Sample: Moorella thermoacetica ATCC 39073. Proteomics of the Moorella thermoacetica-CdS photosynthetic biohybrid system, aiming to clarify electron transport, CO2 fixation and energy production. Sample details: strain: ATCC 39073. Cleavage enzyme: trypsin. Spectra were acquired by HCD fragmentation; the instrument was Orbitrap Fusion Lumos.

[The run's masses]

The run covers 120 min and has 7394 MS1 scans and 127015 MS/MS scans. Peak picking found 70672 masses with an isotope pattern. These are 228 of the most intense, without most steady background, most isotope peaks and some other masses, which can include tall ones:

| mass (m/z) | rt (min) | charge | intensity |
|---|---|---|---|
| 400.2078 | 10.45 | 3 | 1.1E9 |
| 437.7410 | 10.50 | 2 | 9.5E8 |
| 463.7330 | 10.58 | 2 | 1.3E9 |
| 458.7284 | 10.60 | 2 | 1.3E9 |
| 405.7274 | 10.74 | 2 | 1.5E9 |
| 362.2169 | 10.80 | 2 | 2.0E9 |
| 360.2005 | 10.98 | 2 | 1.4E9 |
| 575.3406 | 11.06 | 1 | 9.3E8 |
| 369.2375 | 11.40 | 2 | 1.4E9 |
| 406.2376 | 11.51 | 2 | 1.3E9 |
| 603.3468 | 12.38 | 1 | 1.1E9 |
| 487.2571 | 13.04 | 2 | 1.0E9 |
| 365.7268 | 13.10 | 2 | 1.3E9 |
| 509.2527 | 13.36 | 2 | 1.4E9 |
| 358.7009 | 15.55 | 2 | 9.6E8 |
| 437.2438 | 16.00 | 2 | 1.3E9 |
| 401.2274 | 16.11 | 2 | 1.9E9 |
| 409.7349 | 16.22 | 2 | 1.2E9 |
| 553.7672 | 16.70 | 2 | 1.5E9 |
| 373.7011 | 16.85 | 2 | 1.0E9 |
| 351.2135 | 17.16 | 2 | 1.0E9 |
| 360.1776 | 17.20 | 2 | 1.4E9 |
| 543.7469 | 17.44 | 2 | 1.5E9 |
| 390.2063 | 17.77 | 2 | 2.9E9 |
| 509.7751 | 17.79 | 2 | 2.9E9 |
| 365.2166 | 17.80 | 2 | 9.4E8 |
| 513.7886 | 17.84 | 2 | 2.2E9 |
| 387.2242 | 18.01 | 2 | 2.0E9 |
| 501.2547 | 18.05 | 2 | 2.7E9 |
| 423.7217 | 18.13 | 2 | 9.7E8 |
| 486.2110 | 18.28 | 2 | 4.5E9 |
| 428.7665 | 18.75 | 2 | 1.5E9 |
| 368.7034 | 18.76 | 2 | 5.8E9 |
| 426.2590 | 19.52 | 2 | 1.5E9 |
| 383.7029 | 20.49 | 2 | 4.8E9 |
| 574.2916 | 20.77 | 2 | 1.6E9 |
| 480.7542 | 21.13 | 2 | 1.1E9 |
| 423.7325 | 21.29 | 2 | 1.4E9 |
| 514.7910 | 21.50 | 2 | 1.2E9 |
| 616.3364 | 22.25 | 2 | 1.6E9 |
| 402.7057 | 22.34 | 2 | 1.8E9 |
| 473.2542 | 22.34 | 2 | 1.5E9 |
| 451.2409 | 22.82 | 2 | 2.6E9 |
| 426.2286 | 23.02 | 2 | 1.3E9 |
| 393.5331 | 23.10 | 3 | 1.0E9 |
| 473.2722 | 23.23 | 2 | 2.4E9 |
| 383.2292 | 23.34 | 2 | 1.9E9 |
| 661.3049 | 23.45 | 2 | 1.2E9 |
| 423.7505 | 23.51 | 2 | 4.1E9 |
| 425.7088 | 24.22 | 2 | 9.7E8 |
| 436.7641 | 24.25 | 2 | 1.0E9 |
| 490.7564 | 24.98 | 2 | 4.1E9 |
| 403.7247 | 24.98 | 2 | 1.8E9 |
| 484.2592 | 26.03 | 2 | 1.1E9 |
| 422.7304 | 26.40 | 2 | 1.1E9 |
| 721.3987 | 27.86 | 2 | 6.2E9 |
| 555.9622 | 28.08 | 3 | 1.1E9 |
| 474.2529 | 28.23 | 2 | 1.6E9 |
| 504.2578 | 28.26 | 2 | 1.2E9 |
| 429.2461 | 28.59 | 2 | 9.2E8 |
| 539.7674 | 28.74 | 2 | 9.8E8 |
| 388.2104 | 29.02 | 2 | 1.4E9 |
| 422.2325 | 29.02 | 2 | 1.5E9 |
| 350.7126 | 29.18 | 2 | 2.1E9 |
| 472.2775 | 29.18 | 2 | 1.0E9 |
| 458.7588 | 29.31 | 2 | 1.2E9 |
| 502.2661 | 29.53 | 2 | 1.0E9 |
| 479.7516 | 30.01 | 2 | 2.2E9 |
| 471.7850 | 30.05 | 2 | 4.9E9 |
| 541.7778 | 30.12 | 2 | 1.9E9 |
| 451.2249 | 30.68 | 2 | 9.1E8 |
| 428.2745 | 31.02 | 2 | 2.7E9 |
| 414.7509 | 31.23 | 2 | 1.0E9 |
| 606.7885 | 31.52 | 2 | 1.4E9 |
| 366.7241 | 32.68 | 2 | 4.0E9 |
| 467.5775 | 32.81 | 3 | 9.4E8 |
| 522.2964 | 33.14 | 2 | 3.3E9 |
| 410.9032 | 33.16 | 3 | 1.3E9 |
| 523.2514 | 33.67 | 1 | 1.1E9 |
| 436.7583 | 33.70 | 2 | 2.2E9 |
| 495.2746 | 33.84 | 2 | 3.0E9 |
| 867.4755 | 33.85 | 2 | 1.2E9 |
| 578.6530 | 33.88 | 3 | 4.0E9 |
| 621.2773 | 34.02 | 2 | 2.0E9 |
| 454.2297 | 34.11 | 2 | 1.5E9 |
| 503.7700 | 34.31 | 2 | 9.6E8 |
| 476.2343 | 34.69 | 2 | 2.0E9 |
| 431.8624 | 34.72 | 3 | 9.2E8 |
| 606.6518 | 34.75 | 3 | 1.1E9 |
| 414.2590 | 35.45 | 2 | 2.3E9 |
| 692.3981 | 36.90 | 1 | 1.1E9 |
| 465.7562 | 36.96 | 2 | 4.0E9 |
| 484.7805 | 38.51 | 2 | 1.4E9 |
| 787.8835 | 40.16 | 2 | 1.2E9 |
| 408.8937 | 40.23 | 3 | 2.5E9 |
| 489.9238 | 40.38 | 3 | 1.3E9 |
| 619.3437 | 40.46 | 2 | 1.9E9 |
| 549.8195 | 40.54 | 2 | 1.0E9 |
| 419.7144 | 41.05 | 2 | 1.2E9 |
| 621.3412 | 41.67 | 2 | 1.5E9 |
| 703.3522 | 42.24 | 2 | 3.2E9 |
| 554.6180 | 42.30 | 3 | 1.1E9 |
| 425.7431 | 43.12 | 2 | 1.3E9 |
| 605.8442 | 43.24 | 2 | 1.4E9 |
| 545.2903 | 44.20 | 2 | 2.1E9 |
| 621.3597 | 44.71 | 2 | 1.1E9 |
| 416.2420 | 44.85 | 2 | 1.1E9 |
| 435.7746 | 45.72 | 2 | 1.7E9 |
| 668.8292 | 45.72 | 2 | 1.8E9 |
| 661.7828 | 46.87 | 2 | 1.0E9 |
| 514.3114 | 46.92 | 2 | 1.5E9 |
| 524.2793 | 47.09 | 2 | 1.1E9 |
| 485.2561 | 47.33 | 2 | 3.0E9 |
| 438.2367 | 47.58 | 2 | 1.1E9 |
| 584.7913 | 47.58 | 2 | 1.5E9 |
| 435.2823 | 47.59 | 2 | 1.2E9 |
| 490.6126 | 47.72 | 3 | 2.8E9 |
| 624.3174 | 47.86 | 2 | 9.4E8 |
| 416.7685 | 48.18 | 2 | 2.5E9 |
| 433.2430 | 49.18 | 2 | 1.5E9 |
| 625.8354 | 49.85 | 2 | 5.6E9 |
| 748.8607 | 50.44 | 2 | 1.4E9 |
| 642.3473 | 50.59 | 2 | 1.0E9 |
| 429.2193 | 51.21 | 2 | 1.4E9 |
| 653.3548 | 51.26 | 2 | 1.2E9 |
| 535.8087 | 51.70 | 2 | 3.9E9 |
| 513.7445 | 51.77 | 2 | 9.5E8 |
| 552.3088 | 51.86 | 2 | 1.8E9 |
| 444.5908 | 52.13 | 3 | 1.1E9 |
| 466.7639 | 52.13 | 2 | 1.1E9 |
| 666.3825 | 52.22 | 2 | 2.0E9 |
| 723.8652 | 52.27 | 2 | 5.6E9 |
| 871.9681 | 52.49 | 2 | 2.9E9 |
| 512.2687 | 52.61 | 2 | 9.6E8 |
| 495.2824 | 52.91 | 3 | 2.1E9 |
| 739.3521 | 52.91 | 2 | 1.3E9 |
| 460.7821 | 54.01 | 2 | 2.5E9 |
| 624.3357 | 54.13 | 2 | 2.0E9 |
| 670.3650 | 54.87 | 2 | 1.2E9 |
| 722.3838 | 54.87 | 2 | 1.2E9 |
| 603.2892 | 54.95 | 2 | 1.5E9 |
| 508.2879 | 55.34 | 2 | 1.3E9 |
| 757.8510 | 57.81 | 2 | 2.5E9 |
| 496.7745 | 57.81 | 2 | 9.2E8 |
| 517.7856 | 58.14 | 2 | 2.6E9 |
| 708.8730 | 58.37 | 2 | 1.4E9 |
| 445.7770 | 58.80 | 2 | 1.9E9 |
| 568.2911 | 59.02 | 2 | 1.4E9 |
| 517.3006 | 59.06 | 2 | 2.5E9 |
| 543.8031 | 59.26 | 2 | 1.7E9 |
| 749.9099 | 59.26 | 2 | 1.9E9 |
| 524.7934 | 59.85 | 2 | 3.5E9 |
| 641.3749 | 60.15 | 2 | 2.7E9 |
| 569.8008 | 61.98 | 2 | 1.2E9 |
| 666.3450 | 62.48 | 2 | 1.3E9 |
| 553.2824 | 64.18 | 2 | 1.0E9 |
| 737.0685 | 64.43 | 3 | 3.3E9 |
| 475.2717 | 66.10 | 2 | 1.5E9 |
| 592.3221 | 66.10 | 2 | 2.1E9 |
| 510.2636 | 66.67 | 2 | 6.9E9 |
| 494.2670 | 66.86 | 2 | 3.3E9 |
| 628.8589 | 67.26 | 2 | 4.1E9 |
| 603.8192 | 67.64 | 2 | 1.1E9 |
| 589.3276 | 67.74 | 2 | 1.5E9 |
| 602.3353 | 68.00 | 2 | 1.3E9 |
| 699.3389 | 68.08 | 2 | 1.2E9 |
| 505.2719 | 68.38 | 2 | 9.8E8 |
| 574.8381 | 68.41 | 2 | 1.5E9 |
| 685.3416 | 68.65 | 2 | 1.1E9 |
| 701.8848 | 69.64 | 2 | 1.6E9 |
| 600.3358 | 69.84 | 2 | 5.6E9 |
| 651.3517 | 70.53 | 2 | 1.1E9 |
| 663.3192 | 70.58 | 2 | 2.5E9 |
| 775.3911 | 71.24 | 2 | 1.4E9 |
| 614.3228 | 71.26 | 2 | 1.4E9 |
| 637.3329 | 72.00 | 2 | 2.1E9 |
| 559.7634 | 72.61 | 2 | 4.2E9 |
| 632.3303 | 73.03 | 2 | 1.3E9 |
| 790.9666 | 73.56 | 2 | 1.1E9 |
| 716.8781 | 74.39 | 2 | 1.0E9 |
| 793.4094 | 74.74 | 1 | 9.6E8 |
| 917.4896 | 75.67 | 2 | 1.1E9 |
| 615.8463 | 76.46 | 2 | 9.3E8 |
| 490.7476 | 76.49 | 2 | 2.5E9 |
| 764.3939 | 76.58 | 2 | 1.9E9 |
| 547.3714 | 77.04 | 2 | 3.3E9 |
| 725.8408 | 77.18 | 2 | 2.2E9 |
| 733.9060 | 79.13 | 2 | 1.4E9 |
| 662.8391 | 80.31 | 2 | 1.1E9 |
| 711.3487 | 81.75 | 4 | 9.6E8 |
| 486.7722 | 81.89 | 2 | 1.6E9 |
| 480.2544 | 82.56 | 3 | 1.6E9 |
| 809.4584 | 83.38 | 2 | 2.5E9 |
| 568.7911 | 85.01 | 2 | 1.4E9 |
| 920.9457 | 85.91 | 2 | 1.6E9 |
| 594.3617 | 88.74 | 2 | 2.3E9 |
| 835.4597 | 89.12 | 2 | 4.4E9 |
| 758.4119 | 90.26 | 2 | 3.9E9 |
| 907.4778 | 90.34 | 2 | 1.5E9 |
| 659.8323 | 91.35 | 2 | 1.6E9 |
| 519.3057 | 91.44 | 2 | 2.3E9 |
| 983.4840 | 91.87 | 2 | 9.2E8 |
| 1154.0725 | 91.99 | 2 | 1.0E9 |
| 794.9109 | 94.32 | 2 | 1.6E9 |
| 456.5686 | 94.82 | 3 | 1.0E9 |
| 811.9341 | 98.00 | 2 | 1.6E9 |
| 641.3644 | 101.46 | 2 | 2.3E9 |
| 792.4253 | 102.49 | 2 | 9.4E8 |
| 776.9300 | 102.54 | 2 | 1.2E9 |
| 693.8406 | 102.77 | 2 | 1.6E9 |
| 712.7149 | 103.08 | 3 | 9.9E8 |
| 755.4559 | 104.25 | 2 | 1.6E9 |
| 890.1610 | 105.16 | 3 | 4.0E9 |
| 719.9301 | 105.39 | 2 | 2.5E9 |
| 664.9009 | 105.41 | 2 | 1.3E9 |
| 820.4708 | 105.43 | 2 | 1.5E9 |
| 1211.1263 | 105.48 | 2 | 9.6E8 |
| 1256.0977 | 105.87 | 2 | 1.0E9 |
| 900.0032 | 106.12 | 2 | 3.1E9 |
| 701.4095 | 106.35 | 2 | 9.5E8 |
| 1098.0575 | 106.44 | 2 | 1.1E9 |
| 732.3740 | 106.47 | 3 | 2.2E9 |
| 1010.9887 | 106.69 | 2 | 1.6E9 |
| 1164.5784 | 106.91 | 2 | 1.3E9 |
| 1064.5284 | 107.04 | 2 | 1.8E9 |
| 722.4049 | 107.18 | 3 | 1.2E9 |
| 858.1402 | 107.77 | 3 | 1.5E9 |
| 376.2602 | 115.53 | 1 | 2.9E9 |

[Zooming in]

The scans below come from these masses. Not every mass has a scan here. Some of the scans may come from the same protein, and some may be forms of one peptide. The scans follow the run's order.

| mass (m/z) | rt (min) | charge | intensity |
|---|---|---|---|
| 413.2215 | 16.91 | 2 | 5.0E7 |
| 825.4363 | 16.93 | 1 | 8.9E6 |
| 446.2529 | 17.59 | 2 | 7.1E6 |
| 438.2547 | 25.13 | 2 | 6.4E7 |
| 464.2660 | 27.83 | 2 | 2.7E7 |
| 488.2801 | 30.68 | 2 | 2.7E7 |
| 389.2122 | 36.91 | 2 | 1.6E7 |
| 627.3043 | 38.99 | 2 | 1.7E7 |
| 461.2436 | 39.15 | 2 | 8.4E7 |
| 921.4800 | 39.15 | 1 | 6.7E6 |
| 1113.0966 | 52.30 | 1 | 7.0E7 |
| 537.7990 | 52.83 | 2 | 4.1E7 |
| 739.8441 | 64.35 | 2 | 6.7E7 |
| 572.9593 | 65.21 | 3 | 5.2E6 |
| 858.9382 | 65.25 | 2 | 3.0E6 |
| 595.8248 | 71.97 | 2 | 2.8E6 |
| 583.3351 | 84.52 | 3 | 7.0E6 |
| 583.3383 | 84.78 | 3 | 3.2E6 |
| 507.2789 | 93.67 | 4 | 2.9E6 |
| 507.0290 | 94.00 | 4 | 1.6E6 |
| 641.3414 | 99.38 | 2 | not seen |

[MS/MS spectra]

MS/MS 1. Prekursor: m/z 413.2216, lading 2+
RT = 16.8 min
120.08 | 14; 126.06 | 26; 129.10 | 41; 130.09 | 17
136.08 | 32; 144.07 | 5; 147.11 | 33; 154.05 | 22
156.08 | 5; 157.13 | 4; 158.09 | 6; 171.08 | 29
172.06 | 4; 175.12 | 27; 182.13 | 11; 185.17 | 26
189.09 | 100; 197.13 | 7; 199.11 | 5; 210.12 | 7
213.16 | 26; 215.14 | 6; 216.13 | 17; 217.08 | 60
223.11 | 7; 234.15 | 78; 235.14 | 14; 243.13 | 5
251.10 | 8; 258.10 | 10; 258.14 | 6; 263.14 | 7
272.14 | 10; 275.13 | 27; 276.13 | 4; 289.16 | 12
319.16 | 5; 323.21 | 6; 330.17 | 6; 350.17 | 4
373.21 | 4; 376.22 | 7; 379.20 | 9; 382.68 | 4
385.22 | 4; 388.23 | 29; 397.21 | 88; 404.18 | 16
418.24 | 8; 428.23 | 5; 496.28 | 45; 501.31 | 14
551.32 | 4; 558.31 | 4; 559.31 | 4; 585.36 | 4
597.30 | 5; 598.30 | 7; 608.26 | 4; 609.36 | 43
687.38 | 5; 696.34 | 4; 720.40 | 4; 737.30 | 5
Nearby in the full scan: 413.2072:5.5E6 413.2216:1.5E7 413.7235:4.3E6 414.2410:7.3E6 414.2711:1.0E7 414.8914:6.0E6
Likeliest peptide: SEIVYSK
Match confidence: 99%
Other contenders: -
Source protein: TRAP dicarboxylate transporter, DctP subunit (Moth_0422, Q2RLD6)
Interpreted peaks: 129.10 = y1-H2O, 130.09 = y1-NH3, 136.08 = imm Y, 147.11 = y1, 185.17 = internal-IV-CO, 189.09 = a2, 213.16 = internal-IV, 215.14 = internal-EI-CO, 216.13 = y2-H2O, 217.08 = b2, 223.11 = internal-YS-CO, 234.15 = y2, 235.14 = internal-VY-CO, 243.13 = internal-EI, 251.10 = internal-YS, 263.14 = internal-VY, 330.17 = b3, 350.17 = internal-VYS, 376.22 = internal-IVY, 379.20 = y3-H2O, 397.21 = y3, 496.28 = y4, 609.36 = y5, 720.40 = y6-H2O

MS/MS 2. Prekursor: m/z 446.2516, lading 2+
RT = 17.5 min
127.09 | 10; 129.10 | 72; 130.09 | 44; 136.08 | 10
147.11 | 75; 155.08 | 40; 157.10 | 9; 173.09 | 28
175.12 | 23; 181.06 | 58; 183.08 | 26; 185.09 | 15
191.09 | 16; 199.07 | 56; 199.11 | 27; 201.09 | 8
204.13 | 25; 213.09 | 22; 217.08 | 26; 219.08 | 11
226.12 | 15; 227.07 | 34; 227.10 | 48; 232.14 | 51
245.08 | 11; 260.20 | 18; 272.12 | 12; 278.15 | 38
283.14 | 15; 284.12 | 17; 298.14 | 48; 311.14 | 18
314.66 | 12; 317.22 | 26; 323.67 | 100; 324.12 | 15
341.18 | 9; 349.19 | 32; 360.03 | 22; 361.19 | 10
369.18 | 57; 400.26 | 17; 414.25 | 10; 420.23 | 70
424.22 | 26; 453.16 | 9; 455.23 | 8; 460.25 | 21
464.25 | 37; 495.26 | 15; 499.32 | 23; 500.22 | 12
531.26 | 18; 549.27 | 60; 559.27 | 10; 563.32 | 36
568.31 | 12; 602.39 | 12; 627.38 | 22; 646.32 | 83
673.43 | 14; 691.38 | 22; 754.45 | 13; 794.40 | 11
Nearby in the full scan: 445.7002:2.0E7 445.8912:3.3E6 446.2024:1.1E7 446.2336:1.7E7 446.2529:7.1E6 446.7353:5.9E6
Likeliest peptide: M(ox)AATGAIIK
Match confidence: 90%
Other contenders: -
Source protein: TRAP dicarboxylate transporter, DctP subunit (Moth_0422, Q2RLD6)
Interpreted peaks: 129.10 = y1-H2O, 130.09 = y1-NH3, 147.11 = y1, 155.08 = b2-CH4SO, 191.09 = a2, 219.08 = b2, 226.12 = b3-CH4SO, 260.20 = y2, 414.25 = p-CH4SO²⁺, 455.23 = b6-CH4SO, 568.31 = b7-CH4SO, 602.39 = y6, 673.43 = y7
Probably co-isolated: EDPEAAMK [z=2] - 245.08 = b2, 278.15 = y2, 349.19 = y3, 420.23 = y4, 549.27 = y5, 646.32 = y6

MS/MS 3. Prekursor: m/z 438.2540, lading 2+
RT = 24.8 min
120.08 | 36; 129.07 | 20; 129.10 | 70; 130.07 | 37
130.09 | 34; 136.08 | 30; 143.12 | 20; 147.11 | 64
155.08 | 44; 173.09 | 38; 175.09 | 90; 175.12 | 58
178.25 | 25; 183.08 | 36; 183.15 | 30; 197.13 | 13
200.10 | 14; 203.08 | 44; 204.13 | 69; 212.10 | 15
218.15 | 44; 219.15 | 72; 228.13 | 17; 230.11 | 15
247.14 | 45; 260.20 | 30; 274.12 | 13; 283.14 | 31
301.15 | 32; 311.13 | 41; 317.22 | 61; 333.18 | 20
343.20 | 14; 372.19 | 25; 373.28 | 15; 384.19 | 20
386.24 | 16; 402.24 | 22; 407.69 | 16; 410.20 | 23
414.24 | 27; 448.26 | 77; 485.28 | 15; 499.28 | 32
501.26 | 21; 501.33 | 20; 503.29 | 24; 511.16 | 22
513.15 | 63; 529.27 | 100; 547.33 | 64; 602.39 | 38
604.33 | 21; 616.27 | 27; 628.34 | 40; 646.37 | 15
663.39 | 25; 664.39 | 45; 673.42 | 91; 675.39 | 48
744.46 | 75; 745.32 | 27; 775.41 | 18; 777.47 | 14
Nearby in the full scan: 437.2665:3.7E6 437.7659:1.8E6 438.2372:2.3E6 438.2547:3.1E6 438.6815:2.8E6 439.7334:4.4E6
Relative to scan 2, the neutral mass is about 16.00 Da lighter. Recurring here: that scan's y1, y2, y6 and y7. Moved by the same mass: that scan's b2 to 203.08.
Likeliest peptide: MAATGAIIK
Match confidence: 99%
Other contenders: -
Source protein: TRAP dicarboxylate transporter, DctP subunit (Moth_0422, Q2RLD6)
Interpreted peaks: 129.10 = y1-H2O, 130.09 = y1-NH3, 147.11 = y1, 175.09 = a2, 203.08 = b2, 212.10 = internal-ATG-H2O, 230.11 = internal-ATG, 260.20 = y2, 274.12 = b3, 301.15 = internal-AATG, 343.20 = internal-TGAI, 373.28 = y3, 602.39 = y6, 673.42 = y7, 744.46 = y8
Probably co-isolated: EAGAVMLGK [z=2] - 204.13 = y2, 317.22 = y3, 448.26 = y4, 547.33 = y5, 675.39 = y7

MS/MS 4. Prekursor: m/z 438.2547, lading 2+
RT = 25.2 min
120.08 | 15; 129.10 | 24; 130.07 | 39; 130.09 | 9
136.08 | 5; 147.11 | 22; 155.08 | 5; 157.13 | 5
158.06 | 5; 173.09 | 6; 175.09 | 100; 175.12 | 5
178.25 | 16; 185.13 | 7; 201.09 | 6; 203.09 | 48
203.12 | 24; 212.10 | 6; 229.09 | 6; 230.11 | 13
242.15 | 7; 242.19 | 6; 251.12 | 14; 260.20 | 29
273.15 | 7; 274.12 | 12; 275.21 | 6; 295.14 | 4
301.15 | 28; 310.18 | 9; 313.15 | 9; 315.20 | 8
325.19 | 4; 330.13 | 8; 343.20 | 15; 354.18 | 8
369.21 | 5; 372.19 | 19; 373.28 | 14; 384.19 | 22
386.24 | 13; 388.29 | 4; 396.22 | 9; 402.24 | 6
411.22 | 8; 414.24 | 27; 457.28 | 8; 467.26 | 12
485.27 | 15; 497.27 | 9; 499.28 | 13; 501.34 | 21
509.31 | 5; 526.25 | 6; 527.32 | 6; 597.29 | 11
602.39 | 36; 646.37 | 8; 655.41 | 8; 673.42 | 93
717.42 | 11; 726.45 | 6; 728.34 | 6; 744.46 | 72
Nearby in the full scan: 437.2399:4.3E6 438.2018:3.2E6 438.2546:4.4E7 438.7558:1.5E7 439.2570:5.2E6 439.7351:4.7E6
The same precursor as scan 3 and at about the same time. Shared peaks include scan 3's b2, b3, y1, y2, y3, y6, y7 and y8.
Likeliest peptide: MAATGAIIK
Match confidence: 99%
Other contenders: -
Source protein: TRAP dicarboxylate transporter, DctP subunit (Moth_0422, Q2RLD6)
Interpreted peaks: 129.10 = y1-H2O, 130.09 = y1-NH3, 147.11 = y1, 155.08 = internal-AT-H2O, 157.13 = internal-AI-CO, 173.09 = internal-AT, 175.09 = a2, 185.13 = internal-AI, 203.09 = b2, 212.10 = internal-ATG-H2O, 230.11 = internal-ATG, 242.15 = internal-GAI, 242.19 = y2-H2O, 260.20 = y2, 274.12 = b3, 301.15 = internal-AATG, 343.20 = internal-TGAI, 373.28 = y3, 501.34 = y5, 602.39 = y6, 655.41 = y7-H2O, 673.42 = y7, 726.45 = y8-H2O, 744.46 = y8

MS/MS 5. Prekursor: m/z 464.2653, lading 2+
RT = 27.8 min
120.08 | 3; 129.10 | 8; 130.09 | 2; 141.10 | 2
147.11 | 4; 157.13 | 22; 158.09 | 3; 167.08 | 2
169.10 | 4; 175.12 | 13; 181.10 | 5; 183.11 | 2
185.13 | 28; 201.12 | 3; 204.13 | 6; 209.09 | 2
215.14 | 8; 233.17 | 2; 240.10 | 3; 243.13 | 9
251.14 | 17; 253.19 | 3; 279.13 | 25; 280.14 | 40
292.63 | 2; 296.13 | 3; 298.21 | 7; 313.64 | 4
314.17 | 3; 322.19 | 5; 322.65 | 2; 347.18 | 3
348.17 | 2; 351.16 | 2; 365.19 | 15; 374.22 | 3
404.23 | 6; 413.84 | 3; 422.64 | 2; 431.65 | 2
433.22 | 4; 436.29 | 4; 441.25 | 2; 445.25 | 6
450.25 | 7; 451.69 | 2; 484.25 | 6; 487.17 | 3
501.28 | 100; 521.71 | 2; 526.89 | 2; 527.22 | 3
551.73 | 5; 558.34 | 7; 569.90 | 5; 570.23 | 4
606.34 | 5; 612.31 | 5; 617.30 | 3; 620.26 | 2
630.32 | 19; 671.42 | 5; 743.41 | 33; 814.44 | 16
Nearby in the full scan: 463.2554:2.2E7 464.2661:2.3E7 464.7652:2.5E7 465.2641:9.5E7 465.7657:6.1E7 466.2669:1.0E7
Likeliest peptide: LALEPGTAR
Match confidence: 95%
Other contenders: -
Source protein: Signal transduction histidine kinase regulating citrate/malate metabolism (Moth_0560, Q2RKZ9)
Interpreted peaks: 157.13 = a2, 158.09 = y1-NH3, 175.12 = y1, 185.13 = b2, 215.14 = internal-LE-CO, 243.13 = internal-LE, 251.14 = y5²⁺, 298.21 = b3, 314.17 = internal-ALE, 404.23 = y4, 484.25 = y5-NH3, 501.28 = y5, 612.31 = y6-H2O, 630.32 = y6, 743.41 = y7, 814.44 = y8
Probably co-isolated: EQILAAAGR [z=2] - 374.22 = y4, 445.25 = y5, 558.34 = y6, 671.42 = y7

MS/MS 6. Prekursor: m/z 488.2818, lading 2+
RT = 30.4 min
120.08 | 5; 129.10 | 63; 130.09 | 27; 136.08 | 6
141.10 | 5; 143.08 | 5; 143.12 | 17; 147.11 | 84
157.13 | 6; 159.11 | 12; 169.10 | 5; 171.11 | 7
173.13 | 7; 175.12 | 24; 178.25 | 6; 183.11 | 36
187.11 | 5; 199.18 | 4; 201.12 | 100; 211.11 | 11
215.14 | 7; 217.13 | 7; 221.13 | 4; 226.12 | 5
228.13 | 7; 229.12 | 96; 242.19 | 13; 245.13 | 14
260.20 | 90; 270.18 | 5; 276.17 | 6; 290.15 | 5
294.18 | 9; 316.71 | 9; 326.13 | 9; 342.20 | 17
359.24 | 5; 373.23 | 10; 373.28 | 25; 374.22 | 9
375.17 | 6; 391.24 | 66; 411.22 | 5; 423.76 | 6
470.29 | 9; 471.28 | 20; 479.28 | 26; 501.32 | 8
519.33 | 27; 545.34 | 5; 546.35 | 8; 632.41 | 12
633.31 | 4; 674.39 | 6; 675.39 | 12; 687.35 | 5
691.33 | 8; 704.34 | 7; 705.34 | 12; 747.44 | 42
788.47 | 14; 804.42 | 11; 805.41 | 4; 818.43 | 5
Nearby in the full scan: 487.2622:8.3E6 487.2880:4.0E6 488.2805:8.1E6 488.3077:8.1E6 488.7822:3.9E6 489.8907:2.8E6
Likeliest peptide: EVDIKPFK
Match confidence: 99%
Other contenders: -
Source protein: TRAP dicarboxylate transporter, DctP subunit (Moth_0422, Q2RLD6)
Interpreted peaks: 120.08 = imm F, 129.10 = y1-H2O, 130.09 = y1-NH3, 147.11 = y1, 201.12 = a2, 211.11 = b2-H2O, 217.13 = internal-PF-CO, 229.12 = b2, 242.19 = internal-IK, 245.13 = internal-PF, 294.18 = y2, 316.71 = y5²⁺, 326.13 = b3-H2O, 373.23 = y3-H2O, 374.22 = y6²⁺, 391.24 = y3, 423.76 = y7²⁺, 479.28 = p-H2O²⁺, 501.32 = y4-H2O, 519.33 = y4, 632.41 = y5, 747.44 = y6

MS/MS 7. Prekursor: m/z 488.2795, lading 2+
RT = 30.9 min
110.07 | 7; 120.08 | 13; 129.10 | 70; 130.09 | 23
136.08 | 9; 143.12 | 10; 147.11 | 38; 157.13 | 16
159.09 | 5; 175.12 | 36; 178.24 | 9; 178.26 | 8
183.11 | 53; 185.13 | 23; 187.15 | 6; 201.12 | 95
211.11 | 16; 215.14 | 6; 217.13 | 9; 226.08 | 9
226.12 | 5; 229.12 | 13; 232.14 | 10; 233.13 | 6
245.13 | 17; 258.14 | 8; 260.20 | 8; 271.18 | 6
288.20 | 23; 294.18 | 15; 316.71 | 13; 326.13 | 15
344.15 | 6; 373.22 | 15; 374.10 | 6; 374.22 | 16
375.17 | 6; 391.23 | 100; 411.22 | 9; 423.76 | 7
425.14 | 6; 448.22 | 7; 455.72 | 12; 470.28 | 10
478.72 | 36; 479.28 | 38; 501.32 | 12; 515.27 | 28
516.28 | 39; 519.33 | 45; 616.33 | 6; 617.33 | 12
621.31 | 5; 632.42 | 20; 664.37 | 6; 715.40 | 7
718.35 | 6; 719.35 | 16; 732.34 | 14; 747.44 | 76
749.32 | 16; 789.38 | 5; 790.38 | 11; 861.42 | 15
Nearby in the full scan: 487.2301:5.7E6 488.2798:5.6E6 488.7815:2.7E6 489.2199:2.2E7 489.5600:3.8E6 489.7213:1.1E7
The same precursor as scan 6 and at about the same time. Recurring here: scan 6's y2, y3, y4, y5, y5²⁺, y6, y6²⁺ and y7²⁺.
Likeliest peptide: EVDIKPFK
Match confidence: 99%
Other contenders: -
Source protein: TRAP dicarboxylate transporter, DctP subunit (Moth_0422, Q2RLD6)
Interpreted peaks: 120.08 = imm F, 129.10 = y1-H2O, 130.09 = y1-NH3, 147.11 = y1, 201.12 = a2, 211.11 = b2-H2O, 217.13 = internal-PF-CO, 229.12 = b2, 245.13 = internal-PF, 294.18 = y2, 316.71 = y5²⁺, 326.13 = b3-H2O, 344.15 = b3, 373.22 = y3-H2O, 374.22 = y6²⁺, 391.23 = y3, 423.76 = y7²⁺, 479.28 = p-H2O²⁺, 501.32 = y4-H2O, 519.33 = y4, 632.42 = y5, 664.37 = b6-H2O, 747.44 = y6

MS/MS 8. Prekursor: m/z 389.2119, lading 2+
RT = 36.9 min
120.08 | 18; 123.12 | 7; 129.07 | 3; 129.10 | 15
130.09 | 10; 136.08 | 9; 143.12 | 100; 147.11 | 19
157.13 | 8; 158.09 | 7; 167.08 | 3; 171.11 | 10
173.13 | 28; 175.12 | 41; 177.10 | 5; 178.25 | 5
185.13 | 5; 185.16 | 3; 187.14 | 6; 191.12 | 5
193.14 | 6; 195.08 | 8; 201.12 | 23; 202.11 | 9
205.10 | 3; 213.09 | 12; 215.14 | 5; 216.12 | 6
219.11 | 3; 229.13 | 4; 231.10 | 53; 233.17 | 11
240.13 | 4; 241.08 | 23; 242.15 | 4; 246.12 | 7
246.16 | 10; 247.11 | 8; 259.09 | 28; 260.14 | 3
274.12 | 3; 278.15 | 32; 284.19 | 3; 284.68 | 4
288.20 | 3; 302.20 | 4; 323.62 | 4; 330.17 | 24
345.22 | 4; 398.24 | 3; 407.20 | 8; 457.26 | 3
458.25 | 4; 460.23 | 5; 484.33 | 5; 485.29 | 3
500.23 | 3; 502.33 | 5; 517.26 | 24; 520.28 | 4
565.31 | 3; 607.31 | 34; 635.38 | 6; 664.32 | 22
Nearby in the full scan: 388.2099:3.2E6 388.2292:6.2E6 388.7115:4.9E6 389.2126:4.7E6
Likeliest peptide: GISLEMK
Match confidence: 99%
Other contenders: -
Source protein: Signal transduction histidine kinase regulating citrate/malate metabolism (Moth_0560, Q2RKZ9)
Interpreted peaks: 129.10 = y1-H2O, 130.09 = y1-NH3, 143.12 = a2, 147.11 = y1, 171.11 = b2, 240.13 = b3-H2O, 260.14 = y2-H2O, 278.15 = y2, 330.17 = internal-SLE, 407.20 = y3, 520.28 = y4, 607.31 = y5

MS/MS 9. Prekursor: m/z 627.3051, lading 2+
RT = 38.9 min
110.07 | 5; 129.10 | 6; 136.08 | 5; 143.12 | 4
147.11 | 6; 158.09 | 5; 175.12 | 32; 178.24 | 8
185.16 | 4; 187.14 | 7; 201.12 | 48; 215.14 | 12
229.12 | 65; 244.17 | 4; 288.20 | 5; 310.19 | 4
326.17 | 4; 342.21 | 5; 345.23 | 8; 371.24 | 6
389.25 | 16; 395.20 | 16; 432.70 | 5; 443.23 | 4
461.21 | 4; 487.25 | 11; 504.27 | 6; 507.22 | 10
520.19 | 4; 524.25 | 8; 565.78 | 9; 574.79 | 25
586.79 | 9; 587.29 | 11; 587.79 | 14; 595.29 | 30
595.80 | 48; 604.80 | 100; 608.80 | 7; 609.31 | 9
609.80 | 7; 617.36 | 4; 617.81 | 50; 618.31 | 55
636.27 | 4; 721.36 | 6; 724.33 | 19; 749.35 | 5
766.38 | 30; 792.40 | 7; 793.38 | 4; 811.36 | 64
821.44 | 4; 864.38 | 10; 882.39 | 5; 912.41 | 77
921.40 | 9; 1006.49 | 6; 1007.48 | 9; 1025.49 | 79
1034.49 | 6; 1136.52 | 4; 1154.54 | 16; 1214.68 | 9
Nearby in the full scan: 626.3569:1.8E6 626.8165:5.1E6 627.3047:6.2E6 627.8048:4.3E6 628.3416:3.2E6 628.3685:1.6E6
Likeliest peptide: VELTSEAEGYR
Match confidence: 99%
Other contenders: -
Source protein: Signal transduction histidine kinase regulating citrate/malate metabolism (Moth_0560, Q2RKZ9)
Interpreted peaks: 136.08 = imm Y, 158.09 = y1-NH3, 175.12 = y1, 187.14 = internal-LT-CO, 201.12 = a2, 215.14 = internal-LT, 229.12 = b2, 342.21 = b3, 395.20 = y3, 507.22 = y4-NH3, 524.25 = y4, 595.29 = y5, 724.33 = y6, 811.36 = y7, 912.41 = y8, 1007.48 = y9-H2O, 1025.49 = y9, 1136.52 = y10-H2O, 1154.54 = y10

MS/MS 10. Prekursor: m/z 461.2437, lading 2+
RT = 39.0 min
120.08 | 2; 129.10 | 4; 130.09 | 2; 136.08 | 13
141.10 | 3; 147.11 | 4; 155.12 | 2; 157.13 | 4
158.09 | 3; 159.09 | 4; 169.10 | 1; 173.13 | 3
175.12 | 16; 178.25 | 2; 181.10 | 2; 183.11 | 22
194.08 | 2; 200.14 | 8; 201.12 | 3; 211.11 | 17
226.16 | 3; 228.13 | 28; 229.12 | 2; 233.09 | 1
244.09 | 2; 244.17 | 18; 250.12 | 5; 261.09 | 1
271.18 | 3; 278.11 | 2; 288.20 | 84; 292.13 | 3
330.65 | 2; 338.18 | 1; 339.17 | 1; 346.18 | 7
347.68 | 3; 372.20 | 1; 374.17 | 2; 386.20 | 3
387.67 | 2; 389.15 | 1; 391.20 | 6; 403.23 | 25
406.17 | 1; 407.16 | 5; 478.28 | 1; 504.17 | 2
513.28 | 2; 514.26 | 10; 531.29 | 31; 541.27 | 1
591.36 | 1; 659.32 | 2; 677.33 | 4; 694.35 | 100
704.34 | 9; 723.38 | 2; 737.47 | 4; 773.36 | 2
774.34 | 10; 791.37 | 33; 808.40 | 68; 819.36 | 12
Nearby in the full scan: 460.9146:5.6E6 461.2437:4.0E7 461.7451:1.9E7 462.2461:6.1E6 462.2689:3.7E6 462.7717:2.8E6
Likeliest peptide: LNYQDLR
Match confidence: 99%
Other contenders: -
Source protein: TRAP dicarboxylate transporter, DctP subunit (Moth_0422, Q2RLD6)
Interpreted peaks: 136.08 = imm Y, 158.09 = y1-NH3, 175.12 = y1, 200.14 = a2, 201.12 = internal-DL-CO, 211.11 = b2-NH3, 228.13 = b2, 229.12 = internal-DL, 244.09 = internal-QD, 250.12 = internal-NY-CO, 271.18 = y2-NH3, 278.11 = internal-NY, 288.20 = y2, 292.13 = internal-YQ, 339.17 = y5-NH3²⁺, 347.68 = y5²⁺, 374.17 = b3-NH3, 386.20 = y3-NH3, 391.20 = b3, 403.23 = y3, 406.17 = internal-NYQ, 407.16 = internal-YQD, 513.28 = y4-H2O, 514.26 = y4-NH3, 531.29 = y4, 677.33 = y5-NH3, 694.35 = y5, 791.37 = y6-NH3, 808.40 = y6

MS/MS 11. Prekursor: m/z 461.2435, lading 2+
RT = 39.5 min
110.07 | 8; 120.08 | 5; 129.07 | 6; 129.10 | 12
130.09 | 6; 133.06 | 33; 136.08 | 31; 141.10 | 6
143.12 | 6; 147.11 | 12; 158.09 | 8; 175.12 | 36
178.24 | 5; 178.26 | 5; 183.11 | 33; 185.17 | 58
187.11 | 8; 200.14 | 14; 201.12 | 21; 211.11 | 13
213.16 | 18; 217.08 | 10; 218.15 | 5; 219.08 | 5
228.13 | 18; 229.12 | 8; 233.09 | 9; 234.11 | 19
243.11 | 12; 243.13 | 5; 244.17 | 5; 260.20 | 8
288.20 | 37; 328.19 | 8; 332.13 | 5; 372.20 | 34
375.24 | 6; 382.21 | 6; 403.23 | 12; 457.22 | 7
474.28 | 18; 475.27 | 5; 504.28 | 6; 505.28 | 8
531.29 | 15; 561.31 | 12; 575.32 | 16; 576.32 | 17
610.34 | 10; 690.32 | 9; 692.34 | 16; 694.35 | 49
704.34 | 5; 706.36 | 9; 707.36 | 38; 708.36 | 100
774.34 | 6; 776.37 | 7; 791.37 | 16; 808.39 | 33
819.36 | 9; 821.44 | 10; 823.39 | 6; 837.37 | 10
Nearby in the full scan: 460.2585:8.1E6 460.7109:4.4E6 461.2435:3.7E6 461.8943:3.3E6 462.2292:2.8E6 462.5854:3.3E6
The same precursor as scan 10. Shared peaks include that scan's b2, y1, y2, y3, y4, y5 and y6.
Likeliest peptide: LNYQDLR
Match confidence: 99%
Other contenders: -
Source protein: TRAP dicarboxylate transporter, DctP subunit (Moth_0422, Q2RLD6)
Interpreted peaks: 136.08 = imm Y, 158.09 = y1-NH3, 175.12 = y1, 200.14 = a2, 211.11 = b2-NH3, 228.13 = b2, 288.20 = y2, 403.23 = y3, 531.29 = y4, 694.35 = y5, 791.37 = y6-NH3, 808.39 = y6

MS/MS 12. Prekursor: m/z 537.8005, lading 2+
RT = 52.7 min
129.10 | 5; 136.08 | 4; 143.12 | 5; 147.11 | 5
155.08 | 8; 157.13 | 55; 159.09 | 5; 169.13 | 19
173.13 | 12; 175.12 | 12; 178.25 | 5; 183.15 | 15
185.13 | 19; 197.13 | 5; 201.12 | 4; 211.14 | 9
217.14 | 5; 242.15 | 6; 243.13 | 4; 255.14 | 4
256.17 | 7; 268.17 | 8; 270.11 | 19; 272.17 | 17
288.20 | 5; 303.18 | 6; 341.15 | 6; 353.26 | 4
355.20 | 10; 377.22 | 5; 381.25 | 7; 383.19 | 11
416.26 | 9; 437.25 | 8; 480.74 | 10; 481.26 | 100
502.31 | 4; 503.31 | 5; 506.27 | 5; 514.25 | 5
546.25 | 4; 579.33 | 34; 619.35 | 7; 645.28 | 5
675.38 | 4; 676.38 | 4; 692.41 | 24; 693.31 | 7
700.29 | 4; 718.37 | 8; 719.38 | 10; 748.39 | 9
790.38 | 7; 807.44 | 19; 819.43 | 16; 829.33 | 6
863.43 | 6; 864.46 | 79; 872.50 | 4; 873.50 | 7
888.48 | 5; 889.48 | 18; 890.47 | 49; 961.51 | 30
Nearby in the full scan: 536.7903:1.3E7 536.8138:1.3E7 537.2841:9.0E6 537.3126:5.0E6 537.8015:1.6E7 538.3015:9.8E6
Likeliest peptide: LPGDIYIQR
Match confidence: 99%
Other contenders: -
Source protein: DUF2905 domain-containing protein (Moth_1699, Q2RHT8)
Interpreted peaks: 136.08 = imm Y, 155.08 = internal-PG, 175.12 = y1, 183.15 = a2, 211.14 = b2, 242.15 = internal-IQ, 268.17 = b3, 270.11 = internal-PGD, 303.18 = y2, 355.20 = a4, 383.19 = b4, 416.26 = y3, 481.26 = y8²⁺, 546.25 = internal-PGDIY, 579.33 = y4, 675.38 = y5-NH3, 692.41 = y5, 807.44 = y6, 864.46 = y7, 961.51 = y8

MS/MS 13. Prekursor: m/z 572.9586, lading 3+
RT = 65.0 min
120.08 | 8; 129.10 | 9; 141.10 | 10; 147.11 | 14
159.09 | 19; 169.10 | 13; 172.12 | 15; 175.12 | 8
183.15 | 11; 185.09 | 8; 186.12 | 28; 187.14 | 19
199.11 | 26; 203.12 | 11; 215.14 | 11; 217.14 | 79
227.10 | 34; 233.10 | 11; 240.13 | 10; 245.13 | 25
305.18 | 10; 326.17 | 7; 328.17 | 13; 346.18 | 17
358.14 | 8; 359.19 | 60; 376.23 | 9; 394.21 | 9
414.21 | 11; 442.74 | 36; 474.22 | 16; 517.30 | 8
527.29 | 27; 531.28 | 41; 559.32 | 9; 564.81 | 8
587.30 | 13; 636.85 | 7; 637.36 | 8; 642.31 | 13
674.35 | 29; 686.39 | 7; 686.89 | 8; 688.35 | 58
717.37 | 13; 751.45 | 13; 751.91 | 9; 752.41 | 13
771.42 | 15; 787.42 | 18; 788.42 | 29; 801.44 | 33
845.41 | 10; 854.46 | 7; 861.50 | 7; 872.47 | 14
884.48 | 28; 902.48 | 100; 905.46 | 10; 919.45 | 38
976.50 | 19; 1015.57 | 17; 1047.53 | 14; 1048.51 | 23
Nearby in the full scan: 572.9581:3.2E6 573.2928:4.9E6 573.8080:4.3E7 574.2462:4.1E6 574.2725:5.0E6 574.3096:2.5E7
Likeliest peptide: RQELPFTWQPETGK
Match confidence: 90%
Other contenders: -
Source protein: Signal transduction histidine kinase regulating citrate/malate metabolism (Moth_0560, Q2RKZ9)
Interpreted peaks: 120.08 = imm F, 129.10 = y1-H2O, 147.11 = y1, 159.09 = imm W, 186.12 = y2-H2O, 305.18 = y3, 414.21 = b3, 527.29 = b4, 531.28 = y5, 642.31 = y6-NH3, 771.42 = b6, 845.41 = y7, 872.47 = b7
Probably co-isolated: MLTITIDPDK [z=2] - 245.13 = b2, 346.18 = b3, 359.19 = y3, 474.22 = y4, 587.30 = y5, 688.35 = y6, 788.42 = b7, 801.44 = y7, 902.48 = y8, 1015.57 = y9

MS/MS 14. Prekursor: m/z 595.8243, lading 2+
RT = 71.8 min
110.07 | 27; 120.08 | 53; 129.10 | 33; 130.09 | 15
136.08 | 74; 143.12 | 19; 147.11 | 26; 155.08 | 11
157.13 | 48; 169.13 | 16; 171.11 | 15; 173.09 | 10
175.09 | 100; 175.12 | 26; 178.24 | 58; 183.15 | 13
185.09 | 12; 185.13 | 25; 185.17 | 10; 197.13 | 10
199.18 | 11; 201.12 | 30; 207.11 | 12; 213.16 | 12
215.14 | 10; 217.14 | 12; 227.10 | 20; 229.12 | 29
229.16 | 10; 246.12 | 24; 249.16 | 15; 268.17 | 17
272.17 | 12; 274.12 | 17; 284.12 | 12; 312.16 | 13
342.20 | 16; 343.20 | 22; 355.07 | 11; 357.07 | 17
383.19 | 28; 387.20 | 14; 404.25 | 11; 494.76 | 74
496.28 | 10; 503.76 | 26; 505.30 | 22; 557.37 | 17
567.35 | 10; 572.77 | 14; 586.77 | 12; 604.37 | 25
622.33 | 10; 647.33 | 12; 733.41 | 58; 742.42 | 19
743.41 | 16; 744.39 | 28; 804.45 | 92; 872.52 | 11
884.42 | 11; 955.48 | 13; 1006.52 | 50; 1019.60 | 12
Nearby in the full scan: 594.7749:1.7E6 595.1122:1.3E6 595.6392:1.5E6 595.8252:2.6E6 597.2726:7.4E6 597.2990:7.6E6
Likeliest peptide: no peptide assigned

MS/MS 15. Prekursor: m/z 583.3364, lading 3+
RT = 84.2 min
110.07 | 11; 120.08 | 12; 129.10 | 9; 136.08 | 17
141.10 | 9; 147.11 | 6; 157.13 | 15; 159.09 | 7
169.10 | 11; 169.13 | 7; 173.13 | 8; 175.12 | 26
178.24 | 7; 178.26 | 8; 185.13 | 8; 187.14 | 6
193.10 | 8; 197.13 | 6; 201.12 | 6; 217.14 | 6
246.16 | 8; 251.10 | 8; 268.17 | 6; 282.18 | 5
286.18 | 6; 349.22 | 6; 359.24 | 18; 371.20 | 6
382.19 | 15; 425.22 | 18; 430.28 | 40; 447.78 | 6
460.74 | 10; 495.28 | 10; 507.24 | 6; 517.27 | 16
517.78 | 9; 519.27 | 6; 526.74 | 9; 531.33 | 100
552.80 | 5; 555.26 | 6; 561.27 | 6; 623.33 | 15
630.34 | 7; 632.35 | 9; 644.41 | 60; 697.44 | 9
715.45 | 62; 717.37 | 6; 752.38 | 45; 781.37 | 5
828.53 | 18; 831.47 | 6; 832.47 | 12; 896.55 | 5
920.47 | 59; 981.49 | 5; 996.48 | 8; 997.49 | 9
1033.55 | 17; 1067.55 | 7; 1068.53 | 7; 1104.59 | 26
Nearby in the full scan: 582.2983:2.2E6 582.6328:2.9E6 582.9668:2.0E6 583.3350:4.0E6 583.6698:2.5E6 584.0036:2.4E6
Likeliest peptide: IMHLQEPALALTALAR
Match confidence: 99%
Other contenders: -
Source protein: Signal transduction histidine kinase regulating citrate/malate metabolism (Moth_0560, Q2RKZ9)
Interpreted peaks: 110.07 = imm H, 141.10 = internal-PA-CO, 157.13 = internal-AL-CO, 169.10 = internal-PA, 175.12 = y1, 185.13 = internal-AL, 217.14 = a2, 246.16 = y2, 268.17 = internal-ALT-H2O, 282.18 = internal-PAL, 286.18 = internal-ALT, 349.22 = y7-H2O²⁺, 359.24 = y3, 382.19 = b3, 425.22 = b7²⁺, 430.28 = y4, 460.74 = b8²⁺, 495.28 = b4, 531.33 = y5, 552.80 = b10²⁺, 623.33 = b5, 644.41 = y6, 697.44 = y7-H2O, 715.45 = y7, 752.38 = b6, 828.53 = y8, 920.47 = b8, 1033.55 = b9, 1104.59 = b10

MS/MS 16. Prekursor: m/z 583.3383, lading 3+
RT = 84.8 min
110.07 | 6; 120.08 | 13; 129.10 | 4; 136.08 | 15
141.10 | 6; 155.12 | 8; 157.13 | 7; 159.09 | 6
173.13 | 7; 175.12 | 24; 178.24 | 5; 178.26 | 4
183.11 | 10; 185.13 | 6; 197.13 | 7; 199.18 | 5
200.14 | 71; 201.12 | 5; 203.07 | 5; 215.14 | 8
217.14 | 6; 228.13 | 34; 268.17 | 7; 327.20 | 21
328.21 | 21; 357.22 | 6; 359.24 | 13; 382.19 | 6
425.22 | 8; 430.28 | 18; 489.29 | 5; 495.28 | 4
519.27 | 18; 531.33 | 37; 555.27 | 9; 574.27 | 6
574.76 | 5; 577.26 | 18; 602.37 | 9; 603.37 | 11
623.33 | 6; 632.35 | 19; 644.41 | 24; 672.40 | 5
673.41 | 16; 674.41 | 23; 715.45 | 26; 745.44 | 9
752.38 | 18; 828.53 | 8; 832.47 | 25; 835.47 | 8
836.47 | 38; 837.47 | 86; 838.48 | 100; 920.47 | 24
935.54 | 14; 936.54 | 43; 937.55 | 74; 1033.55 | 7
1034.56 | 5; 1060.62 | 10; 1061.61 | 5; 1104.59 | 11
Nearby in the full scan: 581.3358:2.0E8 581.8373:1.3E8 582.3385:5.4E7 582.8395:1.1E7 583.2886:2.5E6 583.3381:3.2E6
The same precursor as scan 15. The peaks in common include that scan's b10, y1, y3, y4, y5, y6, y7 and y8.
Likeliest peptide: IMHLQEPALALTALAR
Match confidence: 90%
Other contenders: -
Source protein: Signal transduction histidine kinase regulating citrate/malate metabolism (Moth_0560, Q2RKZ9)
Interpreted peaks: 110.07 = imm H, 175.12 = y1, 217.14 = a2, 359.24 = y3, 382.19 = b3, 425.22 = b7²⁺, 430.28 = y4, 495.28 = b4, 531.33 = y5, 623.33 = b5, 644.41 = y6, 715.45 = y7, 752.38 = b6, 828.53 = y8, 920.47 = b8, 1033.55 = b9, 1104.59 = b10

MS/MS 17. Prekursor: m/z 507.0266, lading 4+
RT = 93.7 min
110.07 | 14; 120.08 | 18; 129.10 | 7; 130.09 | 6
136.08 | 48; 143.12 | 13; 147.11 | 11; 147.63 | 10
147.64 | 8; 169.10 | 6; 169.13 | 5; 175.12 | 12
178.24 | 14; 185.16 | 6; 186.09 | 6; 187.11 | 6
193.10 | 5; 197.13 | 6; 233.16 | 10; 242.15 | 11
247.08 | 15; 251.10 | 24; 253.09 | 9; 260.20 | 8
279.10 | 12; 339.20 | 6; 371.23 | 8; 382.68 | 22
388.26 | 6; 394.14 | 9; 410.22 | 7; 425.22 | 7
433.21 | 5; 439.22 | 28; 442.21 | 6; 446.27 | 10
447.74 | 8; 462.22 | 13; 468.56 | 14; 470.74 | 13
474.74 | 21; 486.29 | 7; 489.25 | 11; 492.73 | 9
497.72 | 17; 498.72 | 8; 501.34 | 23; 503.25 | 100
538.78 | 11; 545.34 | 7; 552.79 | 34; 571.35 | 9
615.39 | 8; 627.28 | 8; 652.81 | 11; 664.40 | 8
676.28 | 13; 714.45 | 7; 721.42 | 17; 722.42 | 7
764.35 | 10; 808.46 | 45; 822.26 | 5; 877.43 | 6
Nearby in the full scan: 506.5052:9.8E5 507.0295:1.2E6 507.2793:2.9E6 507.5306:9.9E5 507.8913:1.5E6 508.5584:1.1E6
Likeliest peptide: HDFLNHLQVISGYLQLK
Match confidence: 99%
Other contenders: -
Source protein: Signal transduction histidine kinase regulating citrate/malate metabolism (Moth_0560, Q2RKZ9)
Interpreted peaks: 110.07 = imm H, 120.08 = imm F, 129.10 = y1-H2O, 130.09 = y1-NH3, 136.08 = imm Y, 147.11 = y1, 242.15 = internal-LQ, 253.09 = b2, 260.20 = y2, 371.23 = y3-NH3, 382.68 = b6²⁺, 388.26 = y3, 439.22 = b7²⁺, 501.34 = y4, 503.25 = b8²⁺, 552.79 = b9²⁺, 627.28 = b5, 664.40 = y5, 721.42 = y6, 764.35 = b6, 808.46 = y7, 877.43 = b7

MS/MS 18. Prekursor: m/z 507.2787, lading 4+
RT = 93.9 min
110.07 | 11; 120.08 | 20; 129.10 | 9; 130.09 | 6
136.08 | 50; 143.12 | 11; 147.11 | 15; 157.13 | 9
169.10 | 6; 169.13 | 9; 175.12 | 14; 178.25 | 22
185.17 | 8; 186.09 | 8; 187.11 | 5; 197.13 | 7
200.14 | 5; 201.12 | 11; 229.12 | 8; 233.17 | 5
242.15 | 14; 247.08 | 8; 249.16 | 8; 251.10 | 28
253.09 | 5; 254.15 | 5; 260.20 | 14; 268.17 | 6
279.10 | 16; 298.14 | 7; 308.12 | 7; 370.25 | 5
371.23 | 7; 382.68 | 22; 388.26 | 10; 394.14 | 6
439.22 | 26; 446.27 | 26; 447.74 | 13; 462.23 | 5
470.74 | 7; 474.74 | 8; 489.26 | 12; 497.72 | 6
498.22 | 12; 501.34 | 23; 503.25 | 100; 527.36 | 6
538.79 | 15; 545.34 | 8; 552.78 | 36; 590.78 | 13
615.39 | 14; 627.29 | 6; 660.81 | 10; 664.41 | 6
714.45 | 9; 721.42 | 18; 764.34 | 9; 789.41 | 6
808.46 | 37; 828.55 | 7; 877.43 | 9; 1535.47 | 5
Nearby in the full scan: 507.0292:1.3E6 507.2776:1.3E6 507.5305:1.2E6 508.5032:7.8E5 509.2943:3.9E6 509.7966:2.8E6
Likeliest peptide: HDFLNHLQVISGYLQLK at M+1
Match confidence: 99%
Other contenders: -
Source protein: Signal transduction histidine kinase regulating citrate/malate metabolism (Moth_0560, Q2RKZ9)
Interpreted peaks: 110.07 = imm H, 120.08 = imm F, 129.10 = y1-H2O, 130.09 = y1-NH3, 136.08 = imm Y, 147.11 = y1, 201.12 = internal-IS, 242.15 = internal-LQ, 253.09 = b2, 260.20 = y2, 308.12 = internal-SGY, 371.23 = y3-NH3, 382.68 = b6²⁺, 388.26 = y3, 439.22 = b7²⁺, 501.34 = y4, 503.25 = b8²⁺, 552.78 = b9²⁺, 627.29 = b5, 721.42 = y6, 764.34 = b6, 808.46 = y7, 877.43 = b7

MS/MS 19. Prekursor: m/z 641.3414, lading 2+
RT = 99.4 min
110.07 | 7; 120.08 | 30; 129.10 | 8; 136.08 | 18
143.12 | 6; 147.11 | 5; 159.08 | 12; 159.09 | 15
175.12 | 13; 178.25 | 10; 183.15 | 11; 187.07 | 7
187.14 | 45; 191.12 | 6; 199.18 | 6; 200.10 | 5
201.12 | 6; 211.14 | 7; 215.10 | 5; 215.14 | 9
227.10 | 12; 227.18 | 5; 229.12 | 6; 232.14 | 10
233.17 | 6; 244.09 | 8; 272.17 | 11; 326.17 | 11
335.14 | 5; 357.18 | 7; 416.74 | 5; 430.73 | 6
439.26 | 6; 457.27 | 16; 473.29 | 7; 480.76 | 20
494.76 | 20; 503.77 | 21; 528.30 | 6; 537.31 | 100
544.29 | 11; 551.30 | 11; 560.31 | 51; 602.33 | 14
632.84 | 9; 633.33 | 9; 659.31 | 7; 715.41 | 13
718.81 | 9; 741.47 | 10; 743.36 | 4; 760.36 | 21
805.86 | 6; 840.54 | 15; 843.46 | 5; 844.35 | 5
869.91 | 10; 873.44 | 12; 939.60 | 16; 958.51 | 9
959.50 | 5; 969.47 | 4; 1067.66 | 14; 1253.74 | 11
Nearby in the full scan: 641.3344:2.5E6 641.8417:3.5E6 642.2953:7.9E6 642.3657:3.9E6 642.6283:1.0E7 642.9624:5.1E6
Likeliest peptide: (pyro)-QVIDQLEQIGR
Match confidence: 90%
Other contenders: -
Source protein: Signal transduction histidine kinase regulating citrate/malate metabolism (Moth_0560, Q2RKZ9)
Interpreted peaks: 175.12 = y1, 232.14 = y2, 602.33 = y5, 715.41 = y6, 843.46 = y7, 958.51 = y8

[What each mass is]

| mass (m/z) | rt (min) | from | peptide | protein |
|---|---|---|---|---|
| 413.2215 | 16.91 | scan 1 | SEIVYSK | TRAP dicarboxylate transporter, DctP subunit (Q2RLD6) |
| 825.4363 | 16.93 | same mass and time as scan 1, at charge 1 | SEIVYSK | TRAP dicarboxylate transporter, DctP subunit (Q2RLD6) |
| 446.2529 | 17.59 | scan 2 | M(ox)AATGAIIK | TRAP dicarboxylate transporter, DctP subunit (Q2RLD6) |
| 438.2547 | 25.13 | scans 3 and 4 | MAATGAIIK | TRAP dicarboxylate transporter, DctP subunit (Q2RLD6) |
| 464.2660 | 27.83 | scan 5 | LALEPGTAR | Signal transduction histidine kinase regulating citrate/malate metabolism (Q2RKZ9) |
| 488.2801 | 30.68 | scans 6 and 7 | EVDIKPFK | TRAP dicarboxylate transporter, DctP subunit (Q2RLD6) |
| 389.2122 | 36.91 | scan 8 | GISLEMK | Signal transduction histidine kinase regulating citrate/malate metabolism (Q2RKZ9) |
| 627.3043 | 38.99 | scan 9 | VELTSEAEGYR | Signal transduction histidine kinase regulating citrate/malate metabolism (Q2RKZ9) |
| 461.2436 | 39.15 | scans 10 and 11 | LNYQDLR | TRAP dicarboxylate transporter, DctP subunit (Q2RLD6) |
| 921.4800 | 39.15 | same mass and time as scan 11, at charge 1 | LNYQDLR | TRAP dicarboxylate transporter, DctP subunit (Q2RLD6) |
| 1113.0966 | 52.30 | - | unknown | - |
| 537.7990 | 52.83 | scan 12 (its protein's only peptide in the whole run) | LPGDIYIQR | DUF2905 domain-containing protein (Q2RHT8) (rests on one peptide) |
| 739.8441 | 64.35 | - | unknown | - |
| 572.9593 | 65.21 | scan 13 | RQELPFTWQPETGK | Signal transduction histidine kinase regulating citrate/malate metabolism (Q2RKZ9) |
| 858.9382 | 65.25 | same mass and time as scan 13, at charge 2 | RQELPFTWQPETGK | Signal transduction histidine kinase regulating citrate/malate metabolism (Q2RKZ9) |
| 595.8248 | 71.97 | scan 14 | unknown | - |
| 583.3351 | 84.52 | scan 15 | IMHLQEPALALTALAR | Signal transduction histidine kinase regulating citrate/malate metabolism (Q2RKZ9) |
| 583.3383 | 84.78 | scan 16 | IMHLQEPALALTALAR | Signal transduction histidine kinase regulating citrate/malate metabolism (Q2RKZ9) |
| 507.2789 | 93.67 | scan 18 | HDFLNHLQVISGYLQLK at M+1 | Signal transduction histidine kinase regulating citrate/malate metabolism (Q2RKZ9) |
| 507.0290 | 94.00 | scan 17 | HDFLNHLQVISGYLQLK | Signal transduction histidine kinase regulating citrate/malate metabolism (Q2RKZ9) |
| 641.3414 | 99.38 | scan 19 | (pyro)-QVIDQLEQIGR | Signal transduction histidine kinase regulating citrate/malate metabolism (Q2RKZ9) |

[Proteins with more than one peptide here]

- Scans 1, 2, 3, 4, 6, 7, 10 and 11: 4 peptides of TRAP dicarboxylate transporter, DctP subunit (Moth_0422, Q2RLD6). These scans cover residues 294-310 and 313-326 of its 335 residues.
- Scans 5, 8, 9, 13, 15, 16, 17, 18 and 19: 7 peptides of Signal transduction histidine kinase regulating citrate/malate metabolism (Moth_0560, Q2RKZ9). These scans cover residues 17-33, 44-70, 78-84, 92-100, 122-132 and 157-170 of its 178 residues.